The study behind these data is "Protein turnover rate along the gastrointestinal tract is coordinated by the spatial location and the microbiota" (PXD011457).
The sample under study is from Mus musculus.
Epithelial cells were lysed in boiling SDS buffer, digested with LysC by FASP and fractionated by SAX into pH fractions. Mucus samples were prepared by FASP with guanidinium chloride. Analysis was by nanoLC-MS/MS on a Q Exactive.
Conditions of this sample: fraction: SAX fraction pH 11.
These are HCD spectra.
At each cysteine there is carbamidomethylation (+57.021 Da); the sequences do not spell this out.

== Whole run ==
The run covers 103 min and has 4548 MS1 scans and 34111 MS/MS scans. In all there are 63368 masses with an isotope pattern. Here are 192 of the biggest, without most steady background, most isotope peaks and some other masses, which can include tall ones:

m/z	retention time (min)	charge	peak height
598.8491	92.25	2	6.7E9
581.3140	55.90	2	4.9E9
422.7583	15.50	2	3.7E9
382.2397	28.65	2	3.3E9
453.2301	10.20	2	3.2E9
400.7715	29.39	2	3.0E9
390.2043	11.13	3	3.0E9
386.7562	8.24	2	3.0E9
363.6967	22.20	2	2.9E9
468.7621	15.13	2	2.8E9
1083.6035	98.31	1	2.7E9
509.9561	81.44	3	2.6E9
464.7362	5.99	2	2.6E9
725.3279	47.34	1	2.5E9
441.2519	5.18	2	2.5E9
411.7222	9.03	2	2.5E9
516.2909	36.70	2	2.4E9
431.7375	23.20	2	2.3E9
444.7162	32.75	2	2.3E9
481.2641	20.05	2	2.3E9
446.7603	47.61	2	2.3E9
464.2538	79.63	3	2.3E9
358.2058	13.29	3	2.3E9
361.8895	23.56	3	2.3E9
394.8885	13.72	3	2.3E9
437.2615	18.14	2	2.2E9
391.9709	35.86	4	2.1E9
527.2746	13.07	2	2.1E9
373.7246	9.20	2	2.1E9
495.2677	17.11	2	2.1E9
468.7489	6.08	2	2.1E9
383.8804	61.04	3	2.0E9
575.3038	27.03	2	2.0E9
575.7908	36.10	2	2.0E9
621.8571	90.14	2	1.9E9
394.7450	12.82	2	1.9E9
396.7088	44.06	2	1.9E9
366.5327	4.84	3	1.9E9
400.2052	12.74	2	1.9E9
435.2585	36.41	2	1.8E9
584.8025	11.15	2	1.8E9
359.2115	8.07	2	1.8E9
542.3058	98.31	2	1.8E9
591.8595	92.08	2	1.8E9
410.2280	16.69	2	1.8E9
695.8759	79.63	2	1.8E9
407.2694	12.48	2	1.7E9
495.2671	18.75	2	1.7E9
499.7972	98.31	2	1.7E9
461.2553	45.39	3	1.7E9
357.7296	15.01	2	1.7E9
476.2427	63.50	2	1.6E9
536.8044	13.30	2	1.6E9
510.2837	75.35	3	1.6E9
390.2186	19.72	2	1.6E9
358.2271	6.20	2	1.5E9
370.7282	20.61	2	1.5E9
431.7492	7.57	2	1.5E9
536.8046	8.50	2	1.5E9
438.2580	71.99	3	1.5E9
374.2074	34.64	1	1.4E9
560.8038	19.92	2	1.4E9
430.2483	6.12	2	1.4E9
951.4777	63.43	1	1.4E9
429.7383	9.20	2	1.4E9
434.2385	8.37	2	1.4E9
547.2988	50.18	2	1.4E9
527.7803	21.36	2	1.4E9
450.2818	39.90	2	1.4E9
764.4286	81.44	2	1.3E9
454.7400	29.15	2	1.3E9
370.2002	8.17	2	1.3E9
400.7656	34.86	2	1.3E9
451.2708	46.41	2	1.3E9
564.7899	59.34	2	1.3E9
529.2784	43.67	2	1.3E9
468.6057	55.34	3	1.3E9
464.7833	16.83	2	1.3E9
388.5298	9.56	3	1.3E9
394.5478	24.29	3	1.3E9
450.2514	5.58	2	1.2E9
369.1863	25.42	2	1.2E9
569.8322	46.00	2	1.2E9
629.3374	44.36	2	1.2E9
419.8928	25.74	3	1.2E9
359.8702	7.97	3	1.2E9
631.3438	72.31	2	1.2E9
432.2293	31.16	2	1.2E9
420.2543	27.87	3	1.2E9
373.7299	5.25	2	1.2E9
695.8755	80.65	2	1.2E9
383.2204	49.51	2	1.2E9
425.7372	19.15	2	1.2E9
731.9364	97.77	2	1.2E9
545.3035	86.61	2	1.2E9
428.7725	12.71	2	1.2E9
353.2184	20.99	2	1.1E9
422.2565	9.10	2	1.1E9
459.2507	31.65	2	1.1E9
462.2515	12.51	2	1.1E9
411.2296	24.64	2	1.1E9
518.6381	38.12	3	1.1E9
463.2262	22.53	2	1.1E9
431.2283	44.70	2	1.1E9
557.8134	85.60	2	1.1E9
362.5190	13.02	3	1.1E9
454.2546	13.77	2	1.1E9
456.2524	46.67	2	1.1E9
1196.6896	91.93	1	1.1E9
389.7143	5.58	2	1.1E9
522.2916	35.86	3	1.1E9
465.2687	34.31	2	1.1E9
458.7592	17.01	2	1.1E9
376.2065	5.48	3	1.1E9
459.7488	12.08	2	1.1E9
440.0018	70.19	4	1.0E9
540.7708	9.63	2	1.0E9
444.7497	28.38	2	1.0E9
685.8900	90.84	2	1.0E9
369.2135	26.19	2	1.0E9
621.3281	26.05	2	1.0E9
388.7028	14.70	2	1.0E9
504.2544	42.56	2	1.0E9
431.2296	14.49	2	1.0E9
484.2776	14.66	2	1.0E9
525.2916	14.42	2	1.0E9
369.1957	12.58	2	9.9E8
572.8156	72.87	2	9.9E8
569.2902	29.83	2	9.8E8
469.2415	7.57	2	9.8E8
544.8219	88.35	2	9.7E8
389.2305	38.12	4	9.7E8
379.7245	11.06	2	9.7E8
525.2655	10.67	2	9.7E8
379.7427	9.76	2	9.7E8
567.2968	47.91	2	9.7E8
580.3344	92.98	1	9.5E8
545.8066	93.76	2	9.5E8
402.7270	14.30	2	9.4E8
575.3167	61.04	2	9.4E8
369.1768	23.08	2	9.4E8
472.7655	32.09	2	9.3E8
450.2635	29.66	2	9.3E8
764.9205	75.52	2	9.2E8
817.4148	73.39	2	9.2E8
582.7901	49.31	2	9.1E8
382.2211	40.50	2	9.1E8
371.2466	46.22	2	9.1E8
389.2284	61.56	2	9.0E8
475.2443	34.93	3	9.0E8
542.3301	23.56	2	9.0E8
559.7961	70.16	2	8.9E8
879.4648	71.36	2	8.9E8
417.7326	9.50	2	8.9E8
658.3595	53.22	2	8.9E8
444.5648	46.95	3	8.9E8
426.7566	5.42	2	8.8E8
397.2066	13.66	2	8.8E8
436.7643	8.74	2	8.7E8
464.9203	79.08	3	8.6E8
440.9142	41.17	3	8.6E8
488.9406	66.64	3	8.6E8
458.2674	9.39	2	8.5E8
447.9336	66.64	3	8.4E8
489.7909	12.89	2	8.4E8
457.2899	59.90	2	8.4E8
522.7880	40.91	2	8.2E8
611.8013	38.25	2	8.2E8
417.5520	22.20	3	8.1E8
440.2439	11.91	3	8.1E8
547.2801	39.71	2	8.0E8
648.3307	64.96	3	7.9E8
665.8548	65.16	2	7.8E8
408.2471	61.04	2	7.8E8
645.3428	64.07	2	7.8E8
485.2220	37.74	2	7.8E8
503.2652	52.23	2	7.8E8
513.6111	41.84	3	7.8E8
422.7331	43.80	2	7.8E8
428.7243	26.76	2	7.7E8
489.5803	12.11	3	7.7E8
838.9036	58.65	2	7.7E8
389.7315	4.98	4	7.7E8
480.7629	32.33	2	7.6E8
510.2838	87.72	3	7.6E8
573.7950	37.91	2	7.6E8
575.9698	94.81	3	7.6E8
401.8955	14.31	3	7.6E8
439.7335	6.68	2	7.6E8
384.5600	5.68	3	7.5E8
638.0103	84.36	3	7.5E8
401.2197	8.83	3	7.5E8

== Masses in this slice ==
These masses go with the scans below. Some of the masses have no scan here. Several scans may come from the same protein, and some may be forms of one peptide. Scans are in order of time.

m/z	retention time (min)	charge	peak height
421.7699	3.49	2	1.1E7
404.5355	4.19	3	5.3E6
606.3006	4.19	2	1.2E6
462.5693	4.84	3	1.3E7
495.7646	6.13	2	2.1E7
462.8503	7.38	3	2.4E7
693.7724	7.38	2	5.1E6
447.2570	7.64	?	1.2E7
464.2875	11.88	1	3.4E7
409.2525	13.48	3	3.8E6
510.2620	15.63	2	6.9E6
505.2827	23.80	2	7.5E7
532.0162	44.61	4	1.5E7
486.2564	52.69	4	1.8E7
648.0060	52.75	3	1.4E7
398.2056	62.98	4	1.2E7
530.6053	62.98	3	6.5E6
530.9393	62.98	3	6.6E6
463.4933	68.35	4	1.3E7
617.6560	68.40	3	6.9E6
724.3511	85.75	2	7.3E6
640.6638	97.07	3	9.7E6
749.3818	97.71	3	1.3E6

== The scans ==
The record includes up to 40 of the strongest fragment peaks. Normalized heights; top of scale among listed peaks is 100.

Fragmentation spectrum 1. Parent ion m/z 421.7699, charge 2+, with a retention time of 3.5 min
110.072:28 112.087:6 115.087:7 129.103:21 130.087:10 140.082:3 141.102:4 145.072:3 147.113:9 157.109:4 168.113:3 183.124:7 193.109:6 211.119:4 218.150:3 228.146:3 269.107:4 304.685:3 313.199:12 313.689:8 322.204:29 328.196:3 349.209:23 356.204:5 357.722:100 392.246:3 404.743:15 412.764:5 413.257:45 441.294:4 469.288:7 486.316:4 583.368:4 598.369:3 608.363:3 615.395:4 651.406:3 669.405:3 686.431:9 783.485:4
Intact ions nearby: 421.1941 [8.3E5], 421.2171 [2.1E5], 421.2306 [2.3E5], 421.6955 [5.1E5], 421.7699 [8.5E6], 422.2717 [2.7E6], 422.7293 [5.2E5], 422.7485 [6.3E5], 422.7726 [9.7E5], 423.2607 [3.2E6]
Best candidate: RAQLRAK
P(correct): 99%
Protein: Eukaryotic translation initiation factor 2 subunit 2 (Eif2s2, Q99L45)
Annotated peaks: parent-NH3(2+) (413.257), y1-H2O (129.103), b5(2+) (313.199), y1-NH3 (130.087), y6 (686.431), y1 (147.113), b4 (469.288), immonium R-NH3 (112.087), b3 (356.204), parent-H2O(2+) (412.764), b2-NH3 (211.119), y5 (615.395), a4 (441.294), b5-NH3(2+) (304.685), b5-NH3 (608.363), y5-NH3 (598.369), y6-NH3 (669.405), y2 (218.150), b2 (228.146)

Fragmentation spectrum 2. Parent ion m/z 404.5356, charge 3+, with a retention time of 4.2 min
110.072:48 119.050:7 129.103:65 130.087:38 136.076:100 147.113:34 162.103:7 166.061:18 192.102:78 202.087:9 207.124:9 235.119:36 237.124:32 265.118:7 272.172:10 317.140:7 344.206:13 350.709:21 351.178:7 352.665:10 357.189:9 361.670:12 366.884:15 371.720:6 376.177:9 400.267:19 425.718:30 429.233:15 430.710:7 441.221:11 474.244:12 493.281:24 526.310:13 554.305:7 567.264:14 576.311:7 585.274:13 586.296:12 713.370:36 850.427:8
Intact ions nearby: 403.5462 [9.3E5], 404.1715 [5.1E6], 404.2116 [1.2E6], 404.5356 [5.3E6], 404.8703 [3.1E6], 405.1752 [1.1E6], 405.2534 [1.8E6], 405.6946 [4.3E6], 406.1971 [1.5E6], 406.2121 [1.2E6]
Best candidate: YTPHHRTGDK
P(correct): 99%
Protein: Glutamine--tRNA ligase (Qars1, Q8BML9)
Annotated peaks: immonium Y (136.076), y1-H2O (129.103), immonium H (110.072), y1-NH3 (130.087), internal PH (235.119), y6 (713.370), y1 (147.113), a2 (237.124), y7(2+) (425.718), y8(2+) (474.244), y6(2+) (357.189), internal PH-CO (207.124), y7 (850.427), b2 (265.118), y5 (576.311)

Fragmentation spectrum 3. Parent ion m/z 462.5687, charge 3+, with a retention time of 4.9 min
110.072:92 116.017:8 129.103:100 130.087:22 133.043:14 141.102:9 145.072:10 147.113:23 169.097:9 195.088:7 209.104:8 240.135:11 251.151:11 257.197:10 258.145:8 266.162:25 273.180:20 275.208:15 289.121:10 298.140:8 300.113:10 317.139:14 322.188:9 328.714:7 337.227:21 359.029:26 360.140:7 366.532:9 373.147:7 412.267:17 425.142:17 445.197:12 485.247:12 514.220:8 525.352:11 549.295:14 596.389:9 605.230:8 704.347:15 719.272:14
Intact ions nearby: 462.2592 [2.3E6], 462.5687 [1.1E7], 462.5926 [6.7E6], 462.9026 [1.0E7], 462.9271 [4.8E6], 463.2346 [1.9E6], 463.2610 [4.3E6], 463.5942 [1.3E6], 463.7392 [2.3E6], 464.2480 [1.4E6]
Best candidate: CRQCNAAIHKK
P(correct): 99%
Protein: Protein kinase C delta type (Prkcd, P28867) (or a close relative)
Annotated peaks: y1-H2O (129.103), immonium H (110.072), internal HK (266.162), y1 (147.113), y1-NH3 (130.087), y3 (412.267), y2 (275.208), b2 (317.139), b5 (719.272), a1 (133.043), b3 (445.197), internal IH (251.151), y4 (525.352), b2-NH3 (300.113), y2-H2O (257.197), internal AIH (322.188), y5 (596.389), b4 (605.230), b5(2+) (360.140)

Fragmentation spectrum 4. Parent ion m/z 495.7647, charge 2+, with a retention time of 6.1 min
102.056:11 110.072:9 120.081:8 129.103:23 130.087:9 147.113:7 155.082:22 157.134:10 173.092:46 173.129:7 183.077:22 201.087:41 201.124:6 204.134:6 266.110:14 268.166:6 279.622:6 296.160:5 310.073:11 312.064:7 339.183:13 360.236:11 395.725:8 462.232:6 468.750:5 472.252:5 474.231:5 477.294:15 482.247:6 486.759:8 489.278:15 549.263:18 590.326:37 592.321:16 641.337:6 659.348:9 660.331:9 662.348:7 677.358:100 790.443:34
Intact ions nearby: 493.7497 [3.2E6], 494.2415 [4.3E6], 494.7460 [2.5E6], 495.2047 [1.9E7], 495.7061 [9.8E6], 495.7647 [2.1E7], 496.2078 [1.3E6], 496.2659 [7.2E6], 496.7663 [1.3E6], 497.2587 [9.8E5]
Best candidate: EALSTERGK
P(correct): 99%
Protein: Protein kinase C delta type (Prkcd, P28867)
Annotated peaks: y6 (677.358), a2 (173.092), b2 (201.087), y5 (590.326), y7 (790.443), y1-H2O (129.103), b2-H2O (183.077), y4 (489.278), y6(2+) (339.183), y3 (360.236), a1 (102.056), y6-NH3 (660.331), y1-NH3 (130.087), y6-H2O (659.348), y7(2+) (395.725), parent-H2O(2+) (486.759), internal LS-CO (173.129), y1 (147.113), y2 (204.134), internal LS (201.124), b3-H2O (296.160), internal STER (474.231), y4-NH3 (472.252)

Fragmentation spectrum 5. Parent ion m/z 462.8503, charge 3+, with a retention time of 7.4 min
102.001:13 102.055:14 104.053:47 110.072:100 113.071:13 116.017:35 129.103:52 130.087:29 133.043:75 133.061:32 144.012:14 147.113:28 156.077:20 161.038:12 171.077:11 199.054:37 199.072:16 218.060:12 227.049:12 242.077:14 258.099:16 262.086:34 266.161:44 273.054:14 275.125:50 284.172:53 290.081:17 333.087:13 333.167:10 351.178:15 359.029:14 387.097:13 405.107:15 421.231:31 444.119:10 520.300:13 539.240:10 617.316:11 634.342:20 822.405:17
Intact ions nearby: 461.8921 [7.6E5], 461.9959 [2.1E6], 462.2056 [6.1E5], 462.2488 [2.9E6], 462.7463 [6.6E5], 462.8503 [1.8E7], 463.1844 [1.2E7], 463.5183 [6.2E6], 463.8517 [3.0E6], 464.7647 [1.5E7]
Best candidate: CEDCGMNVHHK
P(correct): 99%
Protein: Protein kinase C delta type (Prkcd, P28867)
Annotated peaks: immonium H (110.072), a1 (133.043), y2 (284.172), y1-H2O (129.103), internal HH (275.125), immonium M (104.053), y2-H2O (266.161), a2 (262.086), y3 (421.231), y1-NH3 (130.087), y1 (147.113), y5 (634.342), b2 (290.081), y7 (822.405), internal NVH (351.178), b3 (405.107), immonium E (102.055), internal DCG (333.087), b3-H2O (387.097), y4 (520.300), internal CG (218.060), y5-NH3 (617.316)

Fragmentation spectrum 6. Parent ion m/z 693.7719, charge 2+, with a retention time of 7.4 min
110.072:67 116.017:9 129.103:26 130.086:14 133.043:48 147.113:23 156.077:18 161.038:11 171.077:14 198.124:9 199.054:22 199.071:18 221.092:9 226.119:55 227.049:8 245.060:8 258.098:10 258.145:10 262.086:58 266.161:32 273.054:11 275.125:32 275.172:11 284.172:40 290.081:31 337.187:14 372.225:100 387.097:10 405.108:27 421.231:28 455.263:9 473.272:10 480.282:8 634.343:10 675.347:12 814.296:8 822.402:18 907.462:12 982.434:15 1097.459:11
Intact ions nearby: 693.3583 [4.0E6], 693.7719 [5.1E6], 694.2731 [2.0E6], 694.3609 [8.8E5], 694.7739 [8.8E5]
The same neutral mass as scan 5, in a different charge state and at about the same time. Shared peaks include scan 5's b2, b3, y1, y2, y3, y5 and y7.
Best candidate: CEDCGMNVHHK
P(correct): 99%
Protein: Protein kinase C delta type (Prkcd, P28867)
Annotated peaks: immonium H (110.072), a2 (262.086), a1 (133.043), y2 (284.172), y2-H2O (266.161), internal HH (275.125), b2 (290.081), y3 (421.231), b3 (405.108), y1-H2O (129.103), y1 (147.113), y7 (822.402), y8 (982.434), y1-NH3 (130.086), y9 (1097.459), b3-H2O (387.097), y5 (634.343)

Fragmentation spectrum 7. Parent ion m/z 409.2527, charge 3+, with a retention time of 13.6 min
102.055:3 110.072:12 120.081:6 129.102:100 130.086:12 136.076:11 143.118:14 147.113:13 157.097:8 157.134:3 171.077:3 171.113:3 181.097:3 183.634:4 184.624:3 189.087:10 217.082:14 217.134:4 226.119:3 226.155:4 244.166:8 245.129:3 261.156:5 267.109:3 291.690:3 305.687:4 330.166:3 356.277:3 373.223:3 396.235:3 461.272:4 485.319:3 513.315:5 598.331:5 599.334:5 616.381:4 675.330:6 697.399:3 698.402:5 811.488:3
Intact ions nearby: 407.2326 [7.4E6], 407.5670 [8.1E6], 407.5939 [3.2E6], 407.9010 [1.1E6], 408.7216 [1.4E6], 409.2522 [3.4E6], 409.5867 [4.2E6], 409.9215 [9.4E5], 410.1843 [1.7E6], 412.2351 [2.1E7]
Best candidate: RKVEPPFKPK
P(correct): 90%
Protein: Protein kinase C delta type (Prkcd, P28867)
Annotated peaks: y1-H2O (129.102), y1 (147.113), y1-NH3 (130.086), y2 (244.166), immonium F (120.081), b4 (513.315), y5 (616.381), b5(2+) (305.687), y2-H2O (226.155), b3-H2O(2+) (183.634), immonium E (102.055), a4 (485.319), a3 (356.277)

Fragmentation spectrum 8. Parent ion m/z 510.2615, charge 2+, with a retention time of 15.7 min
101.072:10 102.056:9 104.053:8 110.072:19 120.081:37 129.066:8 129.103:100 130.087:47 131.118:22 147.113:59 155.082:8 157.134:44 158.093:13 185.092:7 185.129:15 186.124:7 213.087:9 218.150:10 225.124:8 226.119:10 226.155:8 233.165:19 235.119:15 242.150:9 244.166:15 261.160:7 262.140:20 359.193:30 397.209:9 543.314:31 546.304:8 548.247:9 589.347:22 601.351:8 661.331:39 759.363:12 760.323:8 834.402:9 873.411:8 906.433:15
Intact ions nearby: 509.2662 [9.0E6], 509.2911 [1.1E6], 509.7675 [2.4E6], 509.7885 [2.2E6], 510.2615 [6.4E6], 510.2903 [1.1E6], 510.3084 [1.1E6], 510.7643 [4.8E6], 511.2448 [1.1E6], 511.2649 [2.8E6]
Best candidate: LFERDPDK
P(correct): 99%
Protein: Protein kinase C delta type (Prkcd, P28867)
Annotated peaks: y1-H2O (129.103), y1 (147.113), y1-NH3 (130.087), b5 (661.331), immonium F (120.081), y3 (359.193), y2 (262.140), a2 (233.165), y7 (906.433), y6 (759.363), internal FERD (548.247), internal DP (213.087), immonium E (102.056), b7 (873.411), b4 (546.304), b2 (261.160), internal DP-CO (185.092)

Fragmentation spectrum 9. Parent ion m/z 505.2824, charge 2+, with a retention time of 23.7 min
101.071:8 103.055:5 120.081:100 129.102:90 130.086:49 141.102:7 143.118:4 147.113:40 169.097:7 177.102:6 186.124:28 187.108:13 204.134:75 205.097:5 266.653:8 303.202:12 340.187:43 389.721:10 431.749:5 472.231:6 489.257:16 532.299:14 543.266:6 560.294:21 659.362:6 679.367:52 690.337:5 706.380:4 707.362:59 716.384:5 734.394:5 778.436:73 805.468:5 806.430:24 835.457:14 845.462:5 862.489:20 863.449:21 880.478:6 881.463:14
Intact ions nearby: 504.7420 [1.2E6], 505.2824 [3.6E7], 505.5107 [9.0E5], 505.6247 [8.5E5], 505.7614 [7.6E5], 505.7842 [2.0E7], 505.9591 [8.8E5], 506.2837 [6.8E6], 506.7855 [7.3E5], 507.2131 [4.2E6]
Best candidate: FGQRAFVGK
P(correct): 99%
Protein: Guanine deaminase (Gda, Q9R111)
Annotated peaks: immonium F (120.081), y1-H2O (129.102), y2 (204.134), a7 (778.436), b6 (707.362), a6 (679.367), y1-NH3 (130.086), y1 (147.113), y2-H2O (186.124), b7 (806.430), b8 (863.449), b5 (560.294), y8 (862.489), b4 (489.257), a8 (835.457), a5 (532.299), y2-NH3 (187.108), y3 (303.202), immonium Q (101.071), b5-NH3 (543.266), b4-NH3 (472.231), a2 (177.102), b2 (205.097), b6-NH3 (690.337), y8-NH3 (845.462), y8(2+) (431.749), y7 (805.468)

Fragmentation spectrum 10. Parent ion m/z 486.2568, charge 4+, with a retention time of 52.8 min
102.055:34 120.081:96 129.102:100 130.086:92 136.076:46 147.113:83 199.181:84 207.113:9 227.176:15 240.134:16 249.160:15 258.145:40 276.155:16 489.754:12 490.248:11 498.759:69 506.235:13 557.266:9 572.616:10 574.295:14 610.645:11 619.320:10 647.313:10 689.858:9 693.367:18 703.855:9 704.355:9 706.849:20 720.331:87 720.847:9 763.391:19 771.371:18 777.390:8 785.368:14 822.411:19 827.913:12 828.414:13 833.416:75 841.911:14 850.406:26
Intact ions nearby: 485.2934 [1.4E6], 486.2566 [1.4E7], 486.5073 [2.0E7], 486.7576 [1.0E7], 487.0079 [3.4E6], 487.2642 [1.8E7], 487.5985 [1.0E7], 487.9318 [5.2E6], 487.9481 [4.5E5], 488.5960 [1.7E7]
Best candidate: ILYARDVDQRSTTFEK
P(correct): 90%
Protein: COP9 signalosome complex subunit 1 (Gps1, Q99LD4)
Annotated peaks: y1-H2O (129.102), immonium F (120.081), y1-NH3 (130.086), a2 (199.181), y1 (147.113), y8(2+) (498.759), immonium Y (136.076), y2-H2O (258.145), immonium E (102.055), y2 (276.155), b2 (227.176), internal YARD (506.235), y8-H2O(2+) (489.754), y8-NH3(2+) (490.248), y14(3+) (572.616)

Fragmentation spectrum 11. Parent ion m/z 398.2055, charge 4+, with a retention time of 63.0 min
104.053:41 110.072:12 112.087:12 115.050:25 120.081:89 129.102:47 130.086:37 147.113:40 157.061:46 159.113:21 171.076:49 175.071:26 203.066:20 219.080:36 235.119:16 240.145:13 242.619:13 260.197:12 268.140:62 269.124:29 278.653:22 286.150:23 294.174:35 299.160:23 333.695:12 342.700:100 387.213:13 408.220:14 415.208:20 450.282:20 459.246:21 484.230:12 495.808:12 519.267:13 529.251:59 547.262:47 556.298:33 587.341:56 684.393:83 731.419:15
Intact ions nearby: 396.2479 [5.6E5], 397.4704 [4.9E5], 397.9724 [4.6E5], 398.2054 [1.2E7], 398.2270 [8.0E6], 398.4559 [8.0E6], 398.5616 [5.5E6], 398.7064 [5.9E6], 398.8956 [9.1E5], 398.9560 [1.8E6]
Best candidate: ERFNIDMPHRFK
P(correct): 99%
Protein: Protein kinase C delta type (Prkcd, P28867)
Annotated peaks: y5(2+) (342.700), immonium F (120.081), y5 (684.393), b2-H2O (268.140), b4-H2O (529.251), y4 (587.341), y1-H2O (129.102), b4 (547.262), immonium M (104.053), y1 (147.113), y1-NH3 (130.086), y4(2+) (294.174), b2-NH3 (269.124), b2 (286.150), y3 (450.282), b3-H2O (415.208), internal PH (235.119), y6(2+) (408.220), a4 (519.267), immonium R-NH3 (112.087), immonium H (110.072)

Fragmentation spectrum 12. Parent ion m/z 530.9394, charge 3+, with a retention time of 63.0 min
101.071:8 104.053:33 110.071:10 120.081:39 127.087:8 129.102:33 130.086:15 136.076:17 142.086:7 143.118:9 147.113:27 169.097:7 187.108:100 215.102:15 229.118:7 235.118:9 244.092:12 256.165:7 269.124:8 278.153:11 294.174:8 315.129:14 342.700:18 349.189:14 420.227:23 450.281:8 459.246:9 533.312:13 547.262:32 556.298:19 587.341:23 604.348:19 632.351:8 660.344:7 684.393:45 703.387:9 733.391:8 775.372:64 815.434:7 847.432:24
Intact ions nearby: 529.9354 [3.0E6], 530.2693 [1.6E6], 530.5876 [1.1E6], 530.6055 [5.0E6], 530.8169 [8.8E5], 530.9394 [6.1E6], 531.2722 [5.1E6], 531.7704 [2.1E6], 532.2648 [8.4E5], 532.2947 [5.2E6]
Best candidate: ERFNIDMPHRFK picked at isotope +1
P(correct): 99%
Protein: Protein kinase C delta type (Prkcd, P28867)
Annotated peaks: b6 (775.372), y5 (684.393), immonium F (120.081), y1-H2O (129.102), immonium M (104.053), b4 (547.262), y1 (147.113), y4 (587.341), y5(2+) (342.700), y1-NH3 (130.086), immonium H (110.071), internal PH (235.118), a5 (632.351), b2-NH3 (269.124), y4(2+) (294.174), y3 (450.281), b5 (660.344), y6 (815.434), internal ID (229.118)

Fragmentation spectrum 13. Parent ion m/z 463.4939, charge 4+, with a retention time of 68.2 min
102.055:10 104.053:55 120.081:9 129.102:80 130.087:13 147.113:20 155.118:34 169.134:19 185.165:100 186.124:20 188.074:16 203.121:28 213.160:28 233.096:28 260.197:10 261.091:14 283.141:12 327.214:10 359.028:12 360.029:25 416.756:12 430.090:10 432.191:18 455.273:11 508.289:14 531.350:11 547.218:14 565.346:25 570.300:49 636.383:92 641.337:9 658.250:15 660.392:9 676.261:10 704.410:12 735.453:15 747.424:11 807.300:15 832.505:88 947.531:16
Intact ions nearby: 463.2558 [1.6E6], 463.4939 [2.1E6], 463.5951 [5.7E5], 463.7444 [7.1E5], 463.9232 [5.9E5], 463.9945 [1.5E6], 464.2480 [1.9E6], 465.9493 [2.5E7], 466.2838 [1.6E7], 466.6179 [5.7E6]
Best candidate: LVMEDGKMDPVAYRVK
P(correct): 90%
Protein: Glutamine--tRNA ligase (Qars1, Q8BML9)
Annotated peaks: a2 (185.165), y5 (636.383), y7 (832.505), y1-H2O (129.102), immonium M (104.053), internal ME-CO (233.096), b2 (213.160), y4 (565.346), internal GK (186.124), y1 (147.113), internal DGKM (432.191), y8 (947.531), y6 (735.453), internal ME (261.091), y1-NH3 (130.087), y7(2+) (416.756), immonium E (102.055)
Further peaks fit a co-eluting peptide: RAVAGDASESALLK (3+, m/z 463.26): y2 (260.197), b3 (327.214), b5 (455.273), y5 (531.350), b6 (570.300), b7 (641.337), y6 (660.392), y7 (747.424)

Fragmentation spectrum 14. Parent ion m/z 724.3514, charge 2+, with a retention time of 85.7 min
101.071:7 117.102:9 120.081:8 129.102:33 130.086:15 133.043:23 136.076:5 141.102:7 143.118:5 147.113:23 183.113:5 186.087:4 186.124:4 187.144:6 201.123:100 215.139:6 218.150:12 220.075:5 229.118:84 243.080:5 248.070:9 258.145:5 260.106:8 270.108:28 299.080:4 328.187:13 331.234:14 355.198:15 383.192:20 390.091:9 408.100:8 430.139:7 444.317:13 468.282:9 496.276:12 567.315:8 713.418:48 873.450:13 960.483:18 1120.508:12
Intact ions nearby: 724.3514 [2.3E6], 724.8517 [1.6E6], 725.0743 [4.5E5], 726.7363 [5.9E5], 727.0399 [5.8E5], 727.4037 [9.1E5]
Best candidate: DLVCSCPGDILAK
P(correct): 99%
Protein: Receptor-type tyrosine-protein phosphatase H (Ptprh, E9Q0N2)
Annotated peaks: a2 (201.123), b2 (229.118), y7 (713.418), y1-H2O (129.102), internal PGD (270.108), y1 (147.113), immonium C(cam) (133.043), internal PGDI (383.192), y9 (960.483), y1-NH3 (130.086), y3 (331.234), y4 (444.317), y8 (873.450), b3 (328.187), internal PGDIL (496.276), y2 (218.150), y10 (1120.508), internal CSC-H2O (390.091), internal CS (248.070), internal VC (260.106), internal PGDILA (567.315), internal CSC (408.100), internal CPGD (430.139), internal CS-CO (220.075)

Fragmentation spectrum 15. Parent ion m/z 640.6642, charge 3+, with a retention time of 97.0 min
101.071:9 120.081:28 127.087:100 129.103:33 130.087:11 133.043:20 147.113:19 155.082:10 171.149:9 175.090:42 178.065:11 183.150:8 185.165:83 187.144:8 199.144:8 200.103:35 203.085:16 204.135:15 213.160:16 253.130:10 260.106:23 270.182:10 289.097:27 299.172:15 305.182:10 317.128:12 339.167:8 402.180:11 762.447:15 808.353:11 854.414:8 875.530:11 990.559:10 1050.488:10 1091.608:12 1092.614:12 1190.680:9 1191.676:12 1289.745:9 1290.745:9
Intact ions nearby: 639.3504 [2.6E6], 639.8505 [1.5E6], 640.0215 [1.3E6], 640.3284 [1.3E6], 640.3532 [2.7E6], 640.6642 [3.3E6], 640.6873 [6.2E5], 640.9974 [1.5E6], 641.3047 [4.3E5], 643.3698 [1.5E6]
Best candidate: VIGVCQLVNKMEENTGK picked at isotope +1
P(correct): 90%
Protein: cGMP-specific 3',5'-cyclic phosphodiesterase (Pde5a, Q8CG03)
Annotated peaks: a2 (185.165), y1-H2O (129.103), immonium C(cam) (133.043), y1 (147.113), b2 (213.160), y2 (204.135), internal GVC (317.128), internal CQL (402.180), y1-NH3 (130.087), y7 (808.353), y9 (1050.488), y3 (305.182), b3 (270.182), immonium Q (101.071)

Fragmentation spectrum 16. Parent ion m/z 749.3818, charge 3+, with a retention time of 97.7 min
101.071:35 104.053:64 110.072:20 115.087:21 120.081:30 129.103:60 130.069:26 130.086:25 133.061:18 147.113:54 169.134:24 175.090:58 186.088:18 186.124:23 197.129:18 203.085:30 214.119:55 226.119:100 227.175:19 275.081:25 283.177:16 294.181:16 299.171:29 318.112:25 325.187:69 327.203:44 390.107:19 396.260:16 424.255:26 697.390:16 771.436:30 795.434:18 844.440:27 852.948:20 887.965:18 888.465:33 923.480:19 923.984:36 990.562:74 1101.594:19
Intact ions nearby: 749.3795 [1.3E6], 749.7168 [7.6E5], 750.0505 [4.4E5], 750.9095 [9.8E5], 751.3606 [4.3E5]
Best candidate: MADCGGLPQVVQPGKLTEAFK
P(correct): 90%
Protein: Protein NDRG3 (Ndrg3, Q9QYF9)
Annotated peaks: y9 (990.562), internal PQV (325.187), immonium M (104.053), y1-H2O (129.103), a2 (175.090), y1 (147.113), internal QVV (327.203), immonium Q (101.071), y14(2+) (771.436), b2 (203.085), immonium F (120.081), internal PQVV (424.255), y1-NH3 (130.086), internal CGG (275.081), b3 (318.112), y10-NH3 (1101.594), internal DCGG (390.107), y2 (294.181), internal PGK (283.177), internal PGKL (396.260)

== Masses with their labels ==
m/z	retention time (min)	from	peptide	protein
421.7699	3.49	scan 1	RAQLRAK	Eif2s2
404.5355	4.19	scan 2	YTPHHRTGDK	Qars1
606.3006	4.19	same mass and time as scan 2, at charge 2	YTPHHRTGDK	Qars1
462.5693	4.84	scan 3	CRQCNAAIHKK	Prkcd (or a close relative)
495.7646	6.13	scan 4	EALSTERGK	Prkcd
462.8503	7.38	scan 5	CEDCGMNVHHK	Prkcd
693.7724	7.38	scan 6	CEDCGMNVHHK	Prkcd
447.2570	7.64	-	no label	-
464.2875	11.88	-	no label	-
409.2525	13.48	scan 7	RKVEPPFKPK	Prkcd
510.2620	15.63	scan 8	LFERDPDK	Prkcd
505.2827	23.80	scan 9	FGQRAFVGK	Gda
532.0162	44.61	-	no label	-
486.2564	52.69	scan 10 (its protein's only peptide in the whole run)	ILYARDVDQRSTTFEK	Gps1 (rests on one peptide)
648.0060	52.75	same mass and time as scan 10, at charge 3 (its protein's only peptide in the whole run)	ILYARDVDQRSTTFEK	Gps1 (rests on one peptide)
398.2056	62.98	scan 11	ERFNIDMPHRFK	Prkcd
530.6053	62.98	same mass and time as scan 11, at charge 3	ERFNIDMPHRFK	Prkcd
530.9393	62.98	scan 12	ERFNIDMPHRFK picked at isotope +1	Prkcd
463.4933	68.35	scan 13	LVMEDGKMDPVAYRVK	Qars1
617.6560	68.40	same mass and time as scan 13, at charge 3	LVMEDGKMDPVAYRVK	Qars1
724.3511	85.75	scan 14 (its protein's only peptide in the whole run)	DLVCSCPGDILAK	Ptprh (rests on one peptide)
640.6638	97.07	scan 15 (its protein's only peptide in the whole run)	VIGVCQLVNKMEENTGK picked at isotope +1	Pde5a (rests on one peptide)
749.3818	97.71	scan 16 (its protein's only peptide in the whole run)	MADCGGLPQVVQPGKLTEAFK	Ndrg3 (rests on one peptide)

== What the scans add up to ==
- Scans 2 and 13: 2 peptides of Glutamine--tRNA ligase (Qars1, Q8BML9). These scans cover residues 406-431 of its 775 residues.
- Scans 3, 4, 5, 6, 7, 8, 11 and 12: 6 peptides of Protein kinase C delta type (Prkcd, P28867). These scans cover residues 34-42, 189-199, 223-234, 261-271, 580-587 and 612-621 of its 674 residues. 1 of the peptides could also come from a close relative.